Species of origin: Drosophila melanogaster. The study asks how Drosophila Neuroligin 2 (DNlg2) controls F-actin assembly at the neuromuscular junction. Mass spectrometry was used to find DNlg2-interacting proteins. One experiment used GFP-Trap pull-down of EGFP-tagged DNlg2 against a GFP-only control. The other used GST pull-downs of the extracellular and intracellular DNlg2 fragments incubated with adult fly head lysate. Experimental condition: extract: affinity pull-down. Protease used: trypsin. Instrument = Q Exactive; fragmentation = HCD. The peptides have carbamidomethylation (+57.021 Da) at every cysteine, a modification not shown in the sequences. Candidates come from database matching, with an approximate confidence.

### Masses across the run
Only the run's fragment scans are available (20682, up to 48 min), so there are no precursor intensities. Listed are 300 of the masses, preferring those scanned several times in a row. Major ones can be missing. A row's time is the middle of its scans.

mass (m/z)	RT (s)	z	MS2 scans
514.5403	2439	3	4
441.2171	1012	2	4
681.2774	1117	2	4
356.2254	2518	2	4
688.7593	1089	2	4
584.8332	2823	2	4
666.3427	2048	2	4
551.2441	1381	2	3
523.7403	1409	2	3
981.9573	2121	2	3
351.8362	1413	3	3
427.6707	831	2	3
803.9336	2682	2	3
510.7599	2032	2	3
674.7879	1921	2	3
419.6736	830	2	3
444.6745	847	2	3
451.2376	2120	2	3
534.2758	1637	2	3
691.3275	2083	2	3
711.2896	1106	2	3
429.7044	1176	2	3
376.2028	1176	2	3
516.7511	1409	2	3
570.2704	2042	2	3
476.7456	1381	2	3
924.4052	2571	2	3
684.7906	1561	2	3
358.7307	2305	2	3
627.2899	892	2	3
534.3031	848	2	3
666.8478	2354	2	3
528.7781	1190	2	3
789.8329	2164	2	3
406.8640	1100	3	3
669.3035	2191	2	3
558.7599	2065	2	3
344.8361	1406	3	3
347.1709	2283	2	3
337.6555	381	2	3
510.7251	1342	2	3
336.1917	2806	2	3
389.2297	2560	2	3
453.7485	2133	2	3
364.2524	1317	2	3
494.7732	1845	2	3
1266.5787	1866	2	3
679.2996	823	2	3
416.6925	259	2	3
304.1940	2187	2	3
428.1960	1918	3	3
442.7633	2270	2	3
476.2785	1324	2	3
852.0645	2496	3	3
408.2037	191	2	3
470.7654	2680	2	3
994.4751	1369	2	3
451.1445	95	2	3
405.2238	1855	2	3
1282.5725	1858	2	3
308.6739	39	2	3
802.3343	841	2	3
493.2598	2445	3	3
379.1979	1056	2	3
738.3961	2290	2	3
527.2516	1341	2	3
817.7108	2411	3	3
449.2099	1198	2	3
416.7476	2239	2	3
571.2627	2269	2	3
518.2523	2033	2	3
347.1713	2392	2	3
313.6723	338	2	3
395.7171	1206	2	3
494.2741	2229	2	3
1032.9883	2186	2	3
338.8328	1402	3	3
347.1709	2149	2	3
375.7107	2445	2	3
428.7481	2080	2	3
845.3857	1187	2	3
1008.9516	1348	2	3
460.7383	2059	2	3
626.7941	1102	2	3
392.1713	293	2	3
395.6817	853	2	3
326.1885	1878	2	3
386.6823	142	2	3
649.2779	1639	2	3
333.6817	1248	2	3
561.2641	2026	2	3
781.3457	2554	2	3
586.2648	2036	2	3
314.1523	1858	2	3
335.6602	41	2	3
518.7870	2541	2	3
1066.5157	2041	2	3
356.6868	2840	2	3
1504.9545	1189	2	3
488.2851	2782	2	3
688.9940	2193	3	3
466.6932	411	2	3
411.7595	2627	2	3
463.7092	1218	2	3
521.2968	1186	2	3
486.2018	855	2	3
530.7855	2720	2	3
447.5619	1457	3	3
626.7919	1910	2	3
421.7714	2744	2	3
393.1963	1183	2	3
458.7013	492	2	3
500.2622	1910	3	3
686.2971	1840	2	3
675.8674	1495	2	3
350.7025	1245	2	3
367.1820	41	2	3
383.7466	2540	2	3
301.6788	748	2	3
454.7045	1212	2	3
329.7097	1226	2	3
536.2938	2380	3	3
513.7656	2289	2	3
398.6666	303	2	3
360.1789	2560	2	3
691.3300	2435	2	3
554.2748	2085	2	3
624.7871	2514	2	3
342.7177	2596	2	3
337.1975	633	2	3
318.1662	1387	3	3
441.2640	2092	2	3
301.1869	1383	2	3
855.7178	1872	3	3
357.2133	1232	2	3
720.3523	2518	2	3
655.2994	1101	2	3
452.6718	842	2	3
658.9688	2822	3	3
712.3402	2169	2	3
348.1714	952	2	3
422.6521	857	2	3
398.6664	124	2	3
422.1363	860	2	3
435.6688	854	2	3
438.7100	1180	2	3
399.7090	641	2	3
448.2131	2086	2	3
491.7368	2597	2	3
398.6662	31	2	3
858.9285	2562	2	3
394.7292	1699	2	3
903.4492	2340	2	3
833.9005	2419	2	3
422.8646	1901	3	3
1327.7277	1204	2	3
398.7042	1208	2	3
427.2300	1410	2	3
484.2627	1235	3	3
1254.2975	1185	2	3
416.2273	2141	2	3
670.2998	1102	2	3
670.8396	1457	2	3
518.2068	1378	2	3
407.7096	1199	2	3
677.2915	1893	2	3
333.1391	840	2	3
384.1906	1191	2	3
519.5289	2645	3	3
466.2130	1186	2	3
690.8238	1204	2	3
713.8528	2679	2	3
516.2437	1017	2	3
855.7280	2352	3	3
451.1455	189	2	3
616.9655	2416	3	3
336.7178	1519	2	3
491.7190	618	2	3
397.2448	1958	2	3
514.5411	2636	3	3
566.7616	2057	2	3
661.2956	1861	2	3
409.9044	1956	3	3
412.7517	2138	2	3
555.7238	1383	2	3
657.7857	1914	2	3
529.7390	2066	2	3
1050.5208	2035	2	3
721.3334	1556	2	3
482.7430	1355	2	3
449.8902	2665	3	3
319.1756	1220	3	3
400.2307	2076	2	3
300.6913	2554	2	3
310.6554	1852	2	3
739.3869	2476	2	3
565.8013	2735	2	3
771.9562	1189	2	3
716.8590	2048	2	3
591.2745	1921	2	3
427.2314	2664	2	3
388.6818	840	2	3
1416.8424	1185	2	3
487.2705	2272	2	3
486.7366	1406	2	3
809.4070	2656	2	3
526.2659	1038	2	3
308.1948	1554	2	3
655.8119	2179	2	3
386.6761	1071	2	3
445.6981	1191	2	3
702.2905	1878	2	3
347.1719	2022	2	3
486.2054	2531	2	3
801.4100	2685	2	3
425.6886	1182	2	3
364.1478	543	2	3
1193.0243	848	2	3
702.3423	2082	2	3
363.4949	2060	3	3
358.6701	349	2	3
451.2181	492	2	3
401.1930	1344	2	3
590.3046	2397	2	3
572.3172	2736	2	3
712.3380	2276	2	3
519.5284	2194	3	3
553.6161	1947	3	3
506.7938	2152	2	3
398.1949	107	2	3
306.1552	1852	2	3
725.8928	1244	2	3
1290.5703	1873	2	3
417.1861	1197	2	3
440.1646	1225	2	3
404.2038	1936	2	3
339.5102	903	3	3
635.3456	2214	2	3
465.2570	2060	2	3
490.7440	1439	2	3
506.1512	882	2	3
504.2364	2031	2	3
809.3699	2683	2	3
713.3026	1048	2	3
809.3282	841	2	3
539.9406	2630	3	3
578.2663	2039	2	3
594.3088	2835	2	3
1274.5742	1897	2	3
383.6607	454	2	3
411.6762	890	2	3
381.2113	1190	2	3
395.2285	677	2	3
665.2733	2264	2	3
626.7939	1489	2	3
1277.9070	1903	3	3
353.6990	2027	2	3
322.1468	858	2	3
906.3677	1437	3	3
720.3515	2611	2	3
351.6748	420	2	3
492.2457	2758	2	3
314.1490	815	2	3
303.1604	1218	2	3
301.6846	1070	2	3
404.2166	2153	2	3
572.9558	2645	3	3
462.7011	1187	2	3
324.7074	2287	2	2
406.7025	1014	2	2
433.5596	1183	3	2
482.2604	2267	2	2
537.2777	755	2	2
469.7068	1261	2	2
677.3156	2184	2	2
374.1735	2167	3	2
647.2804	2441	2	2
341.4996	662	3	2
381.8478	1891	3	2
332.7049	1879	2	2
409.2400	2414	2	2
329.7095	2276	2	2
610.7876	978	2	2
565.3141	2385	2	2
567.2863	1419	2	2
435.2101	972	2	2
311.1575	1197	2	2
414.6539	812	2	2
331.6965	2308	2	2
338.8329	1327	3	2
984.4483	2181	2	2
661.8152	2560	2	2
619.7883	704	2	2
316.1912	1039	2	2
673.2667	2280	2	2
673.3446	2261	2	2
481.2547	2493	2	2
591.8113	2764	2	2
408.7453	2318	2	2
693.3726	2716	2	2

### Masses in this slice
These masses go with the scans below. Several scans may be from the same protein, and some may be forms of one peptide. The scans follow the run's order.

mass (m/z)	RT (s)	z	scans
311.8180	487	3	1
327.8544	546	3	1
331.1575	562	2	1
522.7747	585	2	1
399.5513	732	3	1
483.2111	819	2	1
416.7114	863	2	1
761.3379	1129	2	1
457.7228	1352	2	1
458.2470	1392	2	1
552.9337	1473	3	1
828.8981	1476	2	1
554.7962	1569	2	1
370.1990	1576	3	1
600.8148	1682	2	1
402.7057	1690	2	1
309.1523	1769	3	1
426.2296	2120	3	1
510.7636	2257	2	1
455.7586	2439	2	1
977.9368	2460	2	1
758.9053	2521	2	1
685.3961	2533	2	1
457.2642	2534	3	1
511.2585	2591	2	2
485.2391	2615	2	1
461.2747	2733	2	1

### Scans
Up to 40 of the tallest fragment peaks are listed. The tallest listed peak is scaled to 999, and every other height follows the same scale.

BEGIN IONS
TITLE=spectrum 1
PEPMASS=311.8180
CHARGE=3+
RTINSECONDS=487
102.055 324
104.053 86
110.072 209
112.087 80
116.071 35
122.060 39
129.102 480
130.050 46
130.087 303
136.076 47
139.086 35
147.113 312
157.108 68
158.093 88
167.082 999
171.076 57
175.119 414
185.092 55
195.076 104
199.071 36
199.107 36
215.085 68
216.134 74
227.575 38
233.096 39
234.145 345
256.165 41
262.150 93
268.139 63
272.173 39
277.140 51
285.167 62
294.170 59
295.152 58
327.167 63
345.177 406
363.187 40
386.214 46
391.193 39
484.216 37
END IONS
Possible sequences:
  RQEEESR (0.60)
Ions assigned: Imm-E = 102.055, Imm-R-NH3 = 112.087, y1-H2O = 157.108, y1-NH3 = 158.093, y1 = 175.119, y2 = 262.150, b2-NH3 = 268.139, b2 = 285.167, a3 = 386.214, y3 = 391.193

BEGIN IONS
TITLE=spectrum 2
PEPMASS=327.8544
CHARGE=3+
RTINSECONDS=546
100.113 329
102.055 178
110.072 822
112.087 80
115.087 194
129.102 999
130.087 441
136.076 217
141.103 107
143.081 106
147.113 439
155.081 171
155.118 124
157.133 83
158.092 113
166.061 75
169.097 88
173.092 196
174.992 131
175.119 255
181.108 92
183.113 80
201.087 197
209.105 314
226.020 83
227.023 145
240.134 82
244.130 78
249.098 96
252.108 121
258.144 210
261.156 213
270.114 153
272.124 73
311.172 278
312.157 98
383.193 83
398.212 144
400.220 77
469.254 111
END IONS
Possible sequences:
  KAEAIAHNK (0.99)
Ions assigned: Imm-E = 102.055, Imm-H = 110.072, y1-H2O = 129.102, y1-NH3 = 130.087, y1 = 147.113, b2-NH3 = 183.113, y2-NH3 = 244.130, y2 = 261.156, int AEA = 272.124, b3-H2O = 311.172, b3-NH3 = 312.157, b4-NH3 = 383.193, y3 = 398.212, b4 = 400.220, y4 = 469.254

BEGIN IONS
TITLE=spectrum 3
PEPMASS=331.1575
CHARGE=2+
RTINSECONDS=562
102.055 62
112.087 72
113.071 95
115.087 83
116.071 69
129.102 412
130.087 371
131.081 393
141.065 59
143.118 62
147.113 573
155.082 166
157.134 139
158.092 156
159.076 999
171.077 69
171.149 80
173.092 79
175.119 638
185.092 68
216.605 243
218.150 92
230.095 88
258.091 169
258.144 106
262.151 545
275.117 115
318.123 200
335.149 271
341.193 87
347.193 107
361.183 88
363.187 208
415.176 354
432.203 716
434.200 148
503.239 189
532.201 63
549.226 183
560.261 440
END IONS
Possible sequences: unidentified

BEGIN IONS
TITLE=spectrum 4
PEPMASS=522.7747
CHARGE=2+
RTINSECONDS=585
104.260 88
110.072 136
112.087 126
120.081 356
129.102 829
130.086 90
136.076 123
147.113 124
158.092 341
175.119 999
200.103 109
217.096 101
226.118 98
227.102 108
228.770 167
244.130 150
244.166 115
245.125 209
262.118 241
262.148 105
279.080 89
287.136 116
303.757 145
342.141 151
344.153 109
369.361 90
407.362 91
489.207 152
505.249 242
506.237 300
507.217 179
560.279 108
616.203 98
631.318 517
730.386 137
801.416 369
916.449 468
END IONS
Possible sequences:
  KDAVAQQER (0.99)
Ions assigned: Imm-R-NH3 = 112.087, y1-NH3 = 158.092, y1 = 175.119, int AQ = 200.103, b2-H2O = 226.118, b2-NH3 = 227.102, b2 = 244.130, y2-NH3 = 287.136, y4 = 560.279, y5 = 631.318, y6 = 730.386, y7 = 801.416, y8 = 916.449

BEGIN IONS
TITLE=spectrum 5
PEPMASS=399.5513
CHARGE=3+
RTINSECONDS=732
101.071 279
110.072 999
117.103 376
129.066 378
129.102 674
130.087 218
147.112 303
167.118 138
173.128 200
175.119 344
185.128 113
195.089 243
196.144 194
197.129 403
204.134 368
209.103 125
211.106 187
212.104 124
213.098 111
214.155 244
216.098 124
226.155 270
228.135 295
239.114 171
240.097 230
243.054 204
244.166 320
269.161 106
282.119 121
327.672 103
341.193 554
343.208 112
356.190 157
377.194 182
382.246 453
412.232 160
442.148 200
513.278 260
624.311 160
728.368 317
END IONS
Possible sequences:
  VQQISQTAHGK (0.99)
Ions assigned: Imm-Q = 101.071, Imm-H = 110.072, y1-H2O = 129.102, y1-NH3 = 130.087, y1 = 147.112, y2 = 204.134, b2-NH3 = 211.106, b2 = 228.135, y3 = 341.193, b3 = 356.190, y4 = 412.232, y5 = 513.278, y6-NH3 = 624.311, y7 = 728.368

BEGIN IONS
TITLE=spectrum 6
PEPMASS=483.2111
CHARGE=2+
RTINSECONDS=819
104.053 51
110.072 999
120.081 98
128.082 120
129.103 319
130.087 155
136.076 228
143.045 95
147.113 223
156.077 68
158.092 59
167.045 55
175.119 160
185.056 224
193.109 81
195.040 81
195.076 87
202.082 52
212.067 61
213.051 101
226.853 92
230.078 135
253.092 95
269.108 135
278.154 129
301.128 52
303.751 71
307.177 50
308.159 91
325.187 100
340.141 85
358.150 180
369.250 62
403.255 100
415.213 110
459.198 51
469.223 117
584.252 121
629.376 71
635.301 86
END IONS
Possible sequences:
  DNTGYHMK (0.99)
Ions assigned: Imm-M = 104.053, Imm-H = 110.072, y1-H2O = 129.103, y1-NH3 = 130.087, Imm-Y = 136.076, y1 = 147.113, a2 = 202.082, b2-H2O = 212.067, b2-NH3 = 213.051, b2 = 230.078, int HM = 269.108, y2 = 278.154, int YH = 301.128, int GYH = 358.150, y3 = 415.213, int TGYH = 459.198, y5 = 635.301

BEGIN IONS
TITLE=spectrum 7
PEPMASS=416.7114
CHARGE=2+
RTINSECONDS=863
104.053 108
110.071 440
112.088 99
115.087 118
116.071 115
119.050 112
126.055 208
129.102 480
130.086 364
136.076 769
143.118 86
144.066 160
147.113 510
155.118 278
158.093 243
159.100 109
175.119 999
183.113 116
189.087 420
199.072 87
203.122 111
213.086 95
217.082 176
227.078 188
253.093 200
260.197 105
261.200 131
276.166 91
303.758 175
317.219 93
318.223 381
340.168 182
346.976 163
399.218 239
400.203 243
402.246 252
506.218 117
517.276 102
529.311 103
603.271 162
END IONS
Possible sequences:
  SEVDVQR (0.90)
Ions assigned: Imm-R-NH3 = 112.088, y1-NH3 = 158.093, y1 = 175.119, a2 = 189.087, b2-H2O = 199.072, b2 = 217.082, y3 = 402.246, y4 = 517.276

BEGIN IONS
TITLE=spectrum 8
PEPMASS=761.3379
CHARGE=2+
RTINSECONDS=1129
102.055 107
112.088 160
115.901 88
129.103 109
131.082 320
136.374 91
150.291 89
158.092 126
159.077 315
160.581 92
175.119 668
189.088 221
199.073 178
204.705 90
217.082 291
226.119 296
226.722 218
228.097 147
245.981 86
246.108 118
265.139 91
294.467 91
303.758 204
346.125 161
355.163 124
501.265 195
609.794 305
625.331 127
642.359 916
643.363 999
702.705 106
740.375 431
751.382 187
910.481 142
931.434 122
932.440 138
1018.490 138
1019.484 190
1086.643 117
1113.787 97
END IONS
Possible sequences:
  SASEESSSDPQLER (0.90)
Ions assigned: Imm-E = 102.055, Imm-R-NH3 = 112.088, a2 = 131.082, y1-NH3 = 158.092, b2 = 159.077, y1 = 175.119, b3-H2O = 228.097, b3 = 246.108, int SEE = 346.125, y5-NH3 = 625.331, y5 = 642.359, y9 = 1018.490

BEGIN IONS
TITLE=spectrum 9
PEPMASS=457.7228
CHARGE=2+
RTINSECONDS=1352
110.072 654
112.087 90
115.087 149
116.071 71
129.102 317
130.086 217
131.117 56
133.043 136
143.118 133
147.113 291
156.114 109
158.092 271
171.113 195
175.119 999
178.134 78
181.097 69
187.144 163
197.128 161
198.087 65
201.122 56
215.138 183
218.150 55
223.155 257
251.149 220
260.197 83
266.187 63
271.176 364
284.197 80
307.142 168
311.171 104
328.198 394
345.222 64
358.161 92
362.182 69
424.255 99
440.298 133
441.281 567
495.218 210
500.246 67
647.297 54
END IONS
Possible sequences:
  HLEDICK (0.98)
Ions assigned: Imm-H = 110.072, y1-H2O = 129.102, y1-NH3 = 130.086, Imm-C(cam) = 133.043, y1 = 147.113, a2 = 223.155, b2 = 251.149, y2 = 307.142, int LED = 358.161, b3-H2O = 362.182, b4 = 495.218

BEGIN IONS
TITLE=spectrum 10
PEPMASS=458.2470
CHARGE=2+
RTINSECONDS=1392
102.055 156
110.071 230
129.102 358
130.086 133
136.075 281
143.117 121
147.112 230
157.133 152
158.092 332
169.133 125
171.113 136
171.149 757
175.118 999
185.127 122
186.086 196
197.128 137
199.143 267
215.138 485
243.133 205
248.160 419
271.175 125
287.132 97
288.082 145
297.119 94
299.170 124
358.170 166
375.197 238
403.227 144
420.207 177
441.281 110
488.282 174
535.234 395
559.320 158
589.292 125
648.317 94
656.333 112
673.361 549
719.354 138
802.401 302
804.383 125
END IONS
Possible sequences:
  IENAIAER (0.99)
Ions assigned: Imm-E = 102.055, int AI-CO = 157.133, y1-NH3 = 158.092, y1 = 175.118, int AI = 185.127, int NA = 186.086, a2 = 215.138, b2 = 243.133, y2-NH3 = 287.132, int NAI = 299.170, y3-NH3 = 358.170, y3 = 375.197, y4 = 488.282, y5 = 559.320, y6-NH3 = 656.333, y6 = 673.361, y7 = 802.401

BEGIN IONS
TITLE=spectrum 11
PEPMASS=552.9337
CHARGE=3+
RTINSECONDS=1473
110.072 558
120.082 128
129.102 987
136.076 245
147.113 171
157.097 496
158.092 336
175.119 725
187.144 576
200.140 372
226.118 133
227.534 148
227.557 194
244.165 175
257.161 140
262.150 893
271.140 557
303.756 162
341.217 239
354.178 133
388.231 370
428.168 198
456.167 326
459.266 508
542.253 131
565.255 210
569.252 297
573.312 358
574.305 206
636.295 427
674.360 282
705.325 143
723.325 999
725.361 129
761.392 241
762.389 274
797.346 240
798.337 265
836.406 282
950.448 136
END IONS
Possible sequences:
  ASCHIGGNVSTNAGGVR (0.99)
Ions assigned: Imm-H = 110.072, y1-NH3 = 158.092, y1 = 175.119, y2-NH3 = 257.161, int GNV = 271.140, y4 = 388.231, b4 = 456.167, y5 = 459.266, b5 = 569.252, y6 = 573.312, y7 = 674.360, y8 = 761.392

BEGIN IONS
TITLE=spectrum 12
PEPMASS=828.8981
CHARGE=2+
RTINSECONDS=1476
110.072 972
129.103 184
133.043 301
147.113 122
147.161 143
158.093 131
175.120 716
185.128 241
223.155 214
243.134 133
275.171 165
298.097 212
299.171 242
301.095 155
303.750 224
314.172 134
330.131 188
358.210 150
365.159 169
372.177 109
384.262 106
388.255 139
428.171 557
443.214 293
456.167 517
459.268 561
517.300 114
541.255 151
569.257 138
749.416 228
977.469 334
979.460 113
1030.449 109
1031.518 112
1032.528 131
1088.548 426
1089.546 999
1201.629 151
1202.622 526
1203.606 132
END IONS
Same neutral mass as scan 11, in a different charge state and at about the same time. Shared peaks include that scan's b4, b5, y1 and y5.
Possible sequences:
  ASCHIGGNVSTNAGGVR (0.90)
Ions assigned: Imm-H = 110.072, Imm-C(cam) = 133.043, y1-NH3 = 158.093, y1 = 175.120, b3-H2O = 301.095, a4 = 428.171, b4 = 456.167, y5 = 459.268, a5 = 541.255, b5 = 569.257, y11 = 1031.518, y11 isotope = 1032.528, y12 = 1088.548, y13 = 1201.629

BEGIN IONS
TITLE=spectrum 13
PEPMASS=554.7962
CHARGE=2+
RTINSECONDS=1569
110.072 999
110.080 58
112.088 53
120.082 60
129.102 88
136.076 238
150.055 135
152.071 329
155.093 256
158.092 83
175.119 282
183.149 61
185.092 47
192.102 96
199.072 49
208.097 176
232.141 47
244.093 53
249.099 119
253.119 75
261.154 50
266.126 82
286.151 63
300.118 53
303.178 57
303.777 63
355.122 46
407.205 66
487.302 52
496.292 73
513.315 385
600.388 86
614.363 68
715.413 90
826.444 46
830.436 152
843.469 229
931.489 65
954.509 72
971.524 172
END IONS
Possible sequences:
  HQNEIQAIR (0.99)
Ions assigned: Imm-H = 110.072, Imm-R-NH3 = 112.088, y1-NH3 = 158.092, y1 = 175.119, int NE = 244.093, b2-NH3 = 249.099, b2 = 266.126, y4 = 487.302, y5 = 600.388, y7-NH3 = 826.444, y7 = 843.469, y8-NH3 = 954.509, y8 = 971.524

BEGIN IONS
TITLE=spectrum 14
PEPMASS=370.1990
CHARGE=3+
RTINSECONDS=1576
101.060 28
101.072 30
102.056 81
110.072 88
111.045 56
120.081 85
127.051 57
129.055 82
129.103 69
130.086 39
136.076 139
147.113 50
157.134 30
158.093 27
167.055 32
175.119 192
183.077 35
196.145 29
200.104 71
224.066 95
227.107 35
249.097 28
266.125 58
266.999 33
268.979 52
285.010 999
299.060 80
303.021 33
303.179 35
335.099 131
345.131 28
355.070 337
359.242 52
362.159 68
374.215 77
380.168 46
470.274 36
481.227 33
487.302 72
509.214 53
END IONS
Same neutral mass as scan 13, in a different charge state and at about the same time. Shared peaks include that scan's b2, y1 and y4.
Possible sequences:
  HQNEIQAIR (0.99)
Ions assigned: Imm-Q = 101.072, Imm-E = 102.056, Imm-H = 110.072, y1-NH3 = 158.093, y1 = 175.119, b2-NH3 = 249.097, b2 = 266.125, y3 = 359.242, b3-H2O = 362.159, b3 = 380.168, y4-NH3 = 470.274, y4 = 487.302, b4 = 509.214

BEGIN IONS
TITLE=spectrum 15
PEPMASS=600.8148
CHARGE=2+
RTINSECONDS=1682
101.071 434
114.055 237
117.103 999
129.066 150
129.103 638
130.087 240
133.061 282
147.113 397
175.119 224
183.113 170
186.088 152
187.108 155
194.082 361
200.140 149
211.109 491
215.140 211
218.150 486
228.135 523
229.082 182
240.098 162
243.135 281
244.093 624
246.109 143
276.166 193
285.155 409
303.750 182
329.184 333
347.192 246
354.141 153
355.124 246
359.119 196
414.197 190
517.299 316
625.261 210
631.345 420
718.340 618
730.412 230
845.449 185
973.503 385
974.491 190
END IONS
Possible sequences:
  VQGADVNGLEAK (0.99)
Ions assigned: Imm-Q = 101.071, y1-H2O = 129.103, y1-NH3 = 130.087, y1 = 147.113, a2 = 200.140, b2-NH3 = 211.109, y2 = 218.150, b2 = 228.135, int GAD = 244.093, b3 = 285.155, y3-H2O = 329.184, y3 = 347.192, int NGLE = 414.197, y5 = 517.299, y6 = 631.345, y7 = 730.412, y8 = 845.449, y10 = 973.503

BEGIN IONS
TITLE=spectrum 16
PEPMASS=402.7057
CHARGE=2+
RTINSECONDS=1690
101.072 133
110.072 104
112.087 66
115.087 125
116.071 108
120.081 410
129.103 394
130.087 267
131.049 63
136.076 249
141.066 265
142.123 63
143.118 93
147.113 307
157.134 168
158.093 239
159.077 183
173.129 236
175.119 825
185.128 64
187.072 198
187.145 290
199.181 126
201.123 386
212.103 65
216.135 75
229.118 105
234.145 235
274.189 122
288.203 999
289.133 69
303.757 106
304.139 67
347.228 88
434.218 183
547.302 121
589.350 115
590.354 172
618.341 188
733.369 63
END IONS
Possible sequences:
  ADALQMR (0.99)
Ions assigned: Imm-Q = 101.072, Imm-R-NH3 = 112.087, y1-NH3 = 158.093, a2 = 159.077, y1 = 175.119, b2 = 187.072, y2-NH3 = 289.133, y3 = 434.218, y4 = 547.302, y5 = 618.341, y6 = 733.369

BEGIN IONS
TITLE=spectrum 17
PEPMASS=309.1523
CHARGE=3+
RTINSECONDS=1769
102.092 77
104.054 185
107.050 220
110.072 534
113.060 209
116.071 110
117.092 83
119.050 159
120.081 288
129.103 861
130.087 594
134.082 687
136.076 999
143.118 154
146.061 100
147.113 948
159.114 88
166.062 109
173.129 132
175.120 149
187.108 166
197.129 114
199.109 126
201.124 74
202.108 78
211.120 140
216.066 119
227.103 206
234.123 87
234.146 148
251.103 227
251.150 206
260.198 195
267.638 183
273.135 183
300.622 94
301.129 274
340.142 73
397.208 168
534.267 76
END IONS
Possible sequences:
  DYLHYSK (0.95)
Ions assigned: Imm-H = 110.072, y1-H2O = 129.103, y1-NH3 = 130.087, Imm-Y = 136.076, y1 = 147.113, y3^2 = 199.109, y2 = 234.146, a2 = 251.103, int LH = 251.150, y4^2 = 267.638, int HY-CO = 273.135, int HY = 301.129, y3 = 397.208, y4 = 534.267

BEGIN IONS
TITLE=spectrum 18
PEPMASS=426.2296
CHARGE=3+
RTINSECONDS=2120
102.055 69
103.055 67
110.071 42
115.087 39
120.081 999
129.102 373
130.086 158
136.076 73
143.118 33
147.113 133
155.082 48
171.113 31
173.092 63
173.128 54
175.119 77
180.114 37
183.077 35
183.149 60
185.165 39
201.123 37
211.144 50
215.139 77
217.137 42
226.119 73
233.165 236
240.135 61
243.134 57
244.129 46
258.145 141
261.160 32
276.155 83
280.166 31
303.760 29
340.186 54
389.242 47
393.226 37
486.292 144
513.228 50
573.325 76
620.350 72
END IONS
Possible sequences:
  FIEADKSPLEK (0.99)
Ions assigned: Imm-E = 102.055, Imm-F = 120.081, y1-H2O = 129.102, y1-NH3 = 130.086, y1 = 147.113, int PL-CO = 183.149, int PL = 211.144, int IE-CO = 215.139, a2 = 233.165, int IE = 243.134, int DK = 244.129, y2-H2O = 258.145, b2 = 261.160, y2 = 276.155, int PLE = 340.186, y3 = 389.242, y4 = 486.292, y5 = 573.325

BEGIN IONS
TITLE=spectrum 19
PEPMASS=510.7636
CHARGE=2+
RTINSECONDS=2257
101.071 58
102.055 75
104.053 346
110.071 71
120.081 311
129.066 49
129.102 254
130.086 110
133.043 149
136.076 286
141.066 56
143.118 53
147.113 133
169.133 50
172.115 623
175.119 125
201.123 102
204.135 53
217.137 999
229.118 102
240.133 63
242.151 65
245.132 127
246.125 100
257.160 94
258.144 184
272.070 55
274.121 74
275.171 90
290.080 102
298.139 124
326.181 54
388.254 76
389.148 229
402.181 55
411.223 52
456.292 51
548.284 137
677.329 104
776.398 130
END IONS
Possible sequences:
  MIVECLQK (0.99)
Ions assigned: Imm-Q = 101.071, Imm-E = 102.055, Imm-M = 104.053, y1-H2O = 129.102, y1-NH3 = 130.086, Imm-C(cam) = 133.043, y1 = 147.113, int VE-CO = 201.123, a2 = 217.137, int VE = 229.118, int LQ = 242.151, b2 = 245.132, int CL-CO = 246.125, y2-H2O = 257.160, y2-NH3 = 258.144, int EC-H2O = 272.070, int CL = 274.121, y2 = 275.171, int EC = 290.080, y3 = 388.254, int VEC = 389.148, int CLQ = 402.181, y4 = 548.284, y5 = 677.329, y6 = 776.398

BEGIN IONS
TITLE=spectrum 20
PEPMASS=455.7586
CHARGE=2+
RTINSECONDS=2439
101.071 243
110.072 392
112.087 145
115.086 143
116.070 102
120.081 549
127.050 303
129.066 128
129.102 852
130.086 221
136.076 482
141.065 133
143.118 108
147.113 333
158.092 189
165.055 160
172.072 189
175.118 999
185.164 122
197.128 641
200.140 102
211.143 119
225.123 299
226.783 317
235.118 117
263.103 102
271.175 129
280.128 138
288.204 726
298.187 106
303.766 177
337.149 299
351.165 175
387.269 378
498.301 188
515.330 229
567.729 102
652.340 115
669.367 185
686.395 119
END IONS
Possible sequences:
  [Gln->pyro-Glu]-QLGNQVIR (0.99)
Ions assigned: Imm-Q = 101.071, Imm-R-NH3 = 112.087, y1-NH3 = 158.092, y1 = 175.118, a2 = 197.128, b2 = 225.123, y2-NH3 = 271.175, y2 = 288.204, y3 = 387.269, y4-NH3 = 498.301, y4 = 515.330, y6-NH3 = 669.367, y6 = 686.395

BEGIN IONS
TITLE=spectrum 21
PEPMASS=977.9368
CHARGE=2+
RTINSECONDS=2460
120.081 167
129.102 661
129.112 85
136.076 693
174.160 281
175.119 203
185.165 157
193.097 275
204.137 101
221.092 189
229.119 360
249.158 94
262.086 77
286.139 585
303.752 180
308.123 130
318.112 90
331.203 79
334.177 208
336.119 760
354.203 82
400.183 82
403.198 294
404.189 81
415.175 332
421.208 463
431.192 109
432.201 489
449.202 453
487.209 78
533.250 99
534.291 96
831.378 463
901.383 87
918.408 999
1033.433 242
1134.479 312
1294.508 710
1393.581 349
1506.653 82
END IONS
Possible sequences:
  LDGYLVCTDSPSNTPCR (0.99)
Ions assigned: Imm-R = 129.112, Imm-Y = 136.076, y1 = 175.119, int GY-CO = 193.097, int GY = 221.092, b2 = 229.119, int CT = 262.086, b3 = 286.139, int GYL = 334.177, int DGY = 336.119, int PSNT = 400.183, y3-NH3 = 415.175, a4 = 421.208, b4-H2O = 431.192, y3 = 432.201, b4 = 449.202, y4 = 533.250, y7 = 831.378, y8-NH3 = 901.383, y8 = 918.408, y9 = 1033.433, y10 = 1134.479, y11 = 1294.508, y12 = 1393.581, y13 = 1506.653

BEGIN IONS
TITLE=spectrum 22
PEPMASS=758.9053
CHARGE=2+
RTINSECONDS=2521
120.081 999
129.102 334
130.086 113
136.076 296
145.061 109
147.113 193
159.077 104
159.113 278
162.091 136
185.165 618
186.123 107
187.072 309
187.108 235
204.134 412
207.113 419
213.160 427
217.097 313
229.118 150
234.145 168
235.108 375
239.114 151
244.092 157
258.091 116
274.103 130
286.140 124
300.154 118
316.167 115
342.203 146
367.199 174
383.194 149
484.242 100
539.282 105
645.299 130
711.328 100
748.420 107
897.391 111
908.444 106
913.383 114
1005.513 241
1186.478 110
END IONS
Possible sequences:
  VLLDAPCTGTGVVSK (0.90)
Ions assigned: y1-H2O = 129.102, y1-NH3 = 130.086, y1 = 147.113, a2 = 185.165, b2 = 213.160, y2 = 234.145, int LDA = 300.154, int LLD = 342.203, y8 = 748.420, y9 = 908.444, y10 = 1005.513

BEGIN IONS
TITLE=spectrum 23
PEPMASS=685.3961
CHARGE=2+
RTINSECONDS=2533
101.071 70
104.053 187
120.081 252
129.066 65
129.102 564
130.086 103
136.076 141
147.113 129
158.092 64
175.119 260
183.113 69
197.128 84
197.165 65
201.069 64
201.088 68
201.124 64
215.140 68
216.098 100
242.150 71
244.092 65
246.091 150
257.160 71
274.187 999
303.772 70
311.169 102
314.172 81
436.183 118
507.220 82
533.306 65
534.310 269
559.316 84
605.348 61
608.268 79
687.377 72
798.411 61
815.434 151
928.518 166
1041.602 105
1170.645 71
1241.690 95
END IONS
Possible sequences:
  KAELLQQGIDVR (0.99)
Ions assigned: Imm-Q = 101.071, y1-NH3 = 158.092, y1 = 175.119, b2-NH3 = 183.113, int AE = 201.088, int LQ = 242.150, y2-NH3 = 257.160, y2 = 274.187, b3-H2O = 311.169, int AEL = 314.172, y5 = 559.316, y6 = 687.377, y7-NH3 = 798.411, y7 = 815.434, y8 = 928.518, y9 = 1041.602, y10 = 1170.645, y11 = 1241.690

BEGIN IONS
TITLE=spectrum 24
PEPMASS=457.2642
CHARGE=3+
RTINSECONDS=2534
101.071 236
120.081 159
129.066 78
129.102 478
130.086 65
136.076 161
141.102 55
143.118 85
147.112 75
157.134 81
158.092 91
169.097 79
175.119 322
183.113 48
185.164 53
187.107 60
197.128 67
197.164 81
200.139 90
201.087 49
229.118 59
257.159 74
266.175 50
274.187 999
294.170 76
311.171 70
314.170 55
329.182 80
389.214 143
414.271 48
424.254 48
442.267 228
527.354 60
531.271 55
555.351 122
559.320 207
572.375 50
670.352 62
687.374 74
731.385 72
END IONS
The same neutral mass as scan 23, in a different charge state and at about the same time. The peaks in common include that scan's y1, y2, y5 and y6.
Possible sequences:
  KAELLQQGIDVR (0.99)
Ions assigned: Imm-Q = 101.071, y1-NH3 = 158.092, y1 = 175.119, b2-NH3 = 183.113, b2 = 200.139, int AE = 201.087, int ID = 229.118, y2-NH3 = 257.159, y2 = 274.187, b3-H2O = 311.171, int AEL = 314.170, b3 = 329.182, y3 = 389.214, a4 = 414.271, b4-H2O = 424.254, b4 = 442.267, a5 = 527.354, b5 = 555.351, y5 = 559.320, y6-NH3 = 670.352, y6 = 687.374

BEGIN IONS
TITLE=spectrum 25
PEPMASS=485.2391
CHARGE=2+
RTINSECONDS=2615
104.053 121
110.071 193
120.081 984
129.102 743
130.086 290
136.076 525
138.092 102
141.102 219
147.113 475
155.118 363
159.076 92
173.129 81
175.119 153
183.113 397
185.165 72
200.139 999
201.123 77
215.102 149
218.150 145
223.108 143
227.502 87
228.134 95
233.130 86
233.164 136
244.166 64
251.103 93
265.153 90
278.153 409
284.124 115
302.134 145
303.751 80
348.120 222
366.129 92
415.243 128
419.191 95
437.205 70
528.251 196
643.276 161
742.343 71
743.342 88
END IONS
Possible sequences:
  NLVDSYMK (0.99)
Ions assigned: Imm-M = 104.053, y1-H2O = 129.102, y1-NH3 = 130.086, Imm-Y = 136.076, y1 = 147.113, a2 = 200.139, b2 = 228.134, y2 = 278.153, int VDS-H2O = 284.124, int VDS = 302.134, int DSY-H2O = 348.120, int DSY = 366.129, y4 = 528.251, y5 = 643.276, y6 = 742.343

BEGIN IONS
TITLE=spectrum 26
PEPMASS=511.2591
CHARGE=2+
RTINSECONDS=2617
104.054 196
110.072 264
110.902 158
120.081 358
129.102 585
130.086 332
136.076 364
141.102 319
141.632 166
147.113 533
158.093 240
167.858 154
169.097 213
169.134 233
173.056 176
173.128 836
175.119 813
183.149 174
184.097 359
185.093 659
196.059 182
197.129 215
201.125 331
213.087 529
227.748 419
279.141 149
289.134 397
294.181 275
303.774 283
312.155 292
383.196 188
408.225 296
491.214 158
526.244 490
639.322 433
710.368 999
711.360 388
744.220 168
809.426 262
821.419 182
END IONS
Possible sequences:
  DPVAIGYMR (0.99)
Ions assigned: Imm-M = 104.054, Imm-Y = 136.076, y1-NH3 = 158.093, int PV-CO = 169.134, y1 = 175.119, a2 = 185.093, int PV = 197.129, b2 = 213.087, y2-NH3 = 289.134, b3 = 312.155, b4 = 383.196, y4 = 526.244, y5 = 639.322, y6 = 710.368, y7 = 809.426

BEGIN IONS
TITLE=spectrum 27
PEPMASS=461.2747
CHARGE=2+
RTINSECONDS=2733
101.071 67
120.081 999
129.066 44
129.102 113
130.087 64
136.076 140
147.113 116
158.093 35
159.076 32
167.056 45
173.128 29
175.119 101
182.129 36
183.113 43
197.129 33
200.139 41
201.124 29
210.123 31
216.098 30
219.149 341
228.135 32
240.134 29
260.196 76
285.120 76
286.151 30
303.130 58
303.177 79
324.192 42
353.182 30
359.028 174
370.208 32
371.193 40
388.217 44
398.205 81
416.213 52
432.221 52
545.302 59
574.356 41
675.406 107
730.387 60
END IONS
Possible sequences:
  FVTGGSLLK (0.99)
Ions assigned: Imm-F = 120.081, y1-H2O = 129.102, y1-NH3 = 130.087, y1 = 147.113, int TG = 159.076, int VT-CO = 173.128, int VT-H2O = 183.113, int VT = 201.124, int TGG = 216.098, a2 = 219.149, y2 = 260.196, int TGGS = 303.130, y6 = 574.356, y7 = 675.406

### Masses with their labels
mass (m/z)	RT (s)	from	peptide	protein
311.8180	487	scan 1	RQEEESR (uncertain)	eIF3a, if the peptide is right
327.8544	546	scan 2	KAEAIAHNK	AOX1
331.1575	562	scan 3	unknown	-
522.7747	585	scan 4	KDAVAQQER	eIF3a
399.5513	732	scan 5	VQQISQTAHGK	eIF3a
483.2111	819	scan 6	DNTGYHMK	D-2-hydroxyglutarate dehydrogenase, mitochondrial (A0A0F6QCQ6)
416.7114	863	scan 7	SEVDVQR	LD11307p (A1Z909)
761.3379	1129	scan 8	SASEESSSDPQLER	shi
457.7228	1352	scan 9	HLEDICK	eIF3a
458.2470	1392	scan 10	IENAIAER	eIF3a
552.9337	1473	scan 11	ASCHIGGNVSTNAGGVR	D-2-hydroxyglutarate dehydrogenase, mitochondrial (A0A0F6QCQ6)
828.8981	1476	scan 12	ASCHIGGNVSTNAGGVR	D-2-hydroxyglutarate dehydrogenase, mitochondrial (A0A0F6QCQ6)
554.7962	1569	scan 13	HQNEIQAIR	eIF3a
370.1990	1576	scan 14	HQNEIQAIR	eIF3a
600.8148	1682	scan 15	VQGADVNGLEAK	Txl
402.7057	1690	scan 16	ADALQMR	Vha36-1 (or a close relative)
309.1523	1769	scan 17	DYLHYSK	D-2-hydroxyglutarate dehydrogenase, mitochondrial (A0A0F6QCQ6)
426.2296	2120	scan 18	FIEADKSPLEK	eIF3a
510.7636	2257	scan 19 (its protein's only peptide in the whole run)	MIVECLQK	fray (rests on one peptide)
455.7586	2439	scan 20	[Gln->pyro-Glu]-QLGNQVIR	shi
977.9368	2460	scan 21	LDGYLVCTDSPSNTPCR	AOX1
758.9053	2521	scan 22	VLLDAPCTGTGVVSK	LD11307p (A1Z909)
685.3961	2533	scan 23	KAELLQQGIDVR	Vha36-1
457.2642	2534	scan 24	KAELLQQGIDVR	Vha36-1
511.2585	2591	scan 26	DPVAIGYMR	D-2-hydroxyglutarate dehydrogenase, mitochondrial (A0A0F6QCQ6)
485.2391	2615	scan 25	NLVDSYMK	shi
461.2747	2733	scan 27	FVTGGSLLK	AOX1

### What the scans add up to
- Scans 2, 21 and 27: 3 peptides of Aldehyde oxidase 1 (AOX1, Q9VF53). These scans cover residues 514-522, 877-893 and 950-958 of its 1273 residues.
- Scans 4, 5, 9, 10, 13, 14 and 18: 6 peptides of Eukaryotic translation initiation factor 3 subunit A (eIF3a, Q9VN25). These scans cover residues 208-214, 345-355, 627-635, 643-653 and 736-752 of its 1140 residues. Scan 1 may belong here too.
- Scans 6, 11, 12, 17 and 26: 4 peptides of D-2-hydroxyglutarate dehydrogenase, mitochondrial (CG3835, A0A0F6QCQ6). These scans cover residues 210-226, 259-266 and 499-514 of its 533 residues.
- Scans 7 and 22: 2 peptides of LD11307p (Dmel\CG8545, A1Z909). These scans cover residues 508-522 and 531-537 of its 891 residues.
- Scans 8, 20 and 25: 3 peptides of Dynamin (shi, P27619). These scans cover residues 509-516, 635-648 and 655-662 of its 877 residues.
- Scans 16, 23 and 24: 2 peptides of V-type proton ATPase subunit D 1 (Vha36-1, Q9V7D2). These scans cover residues 37-43 and 220-231 of its 246 residues. 1 of the peptides could also come from a close relative.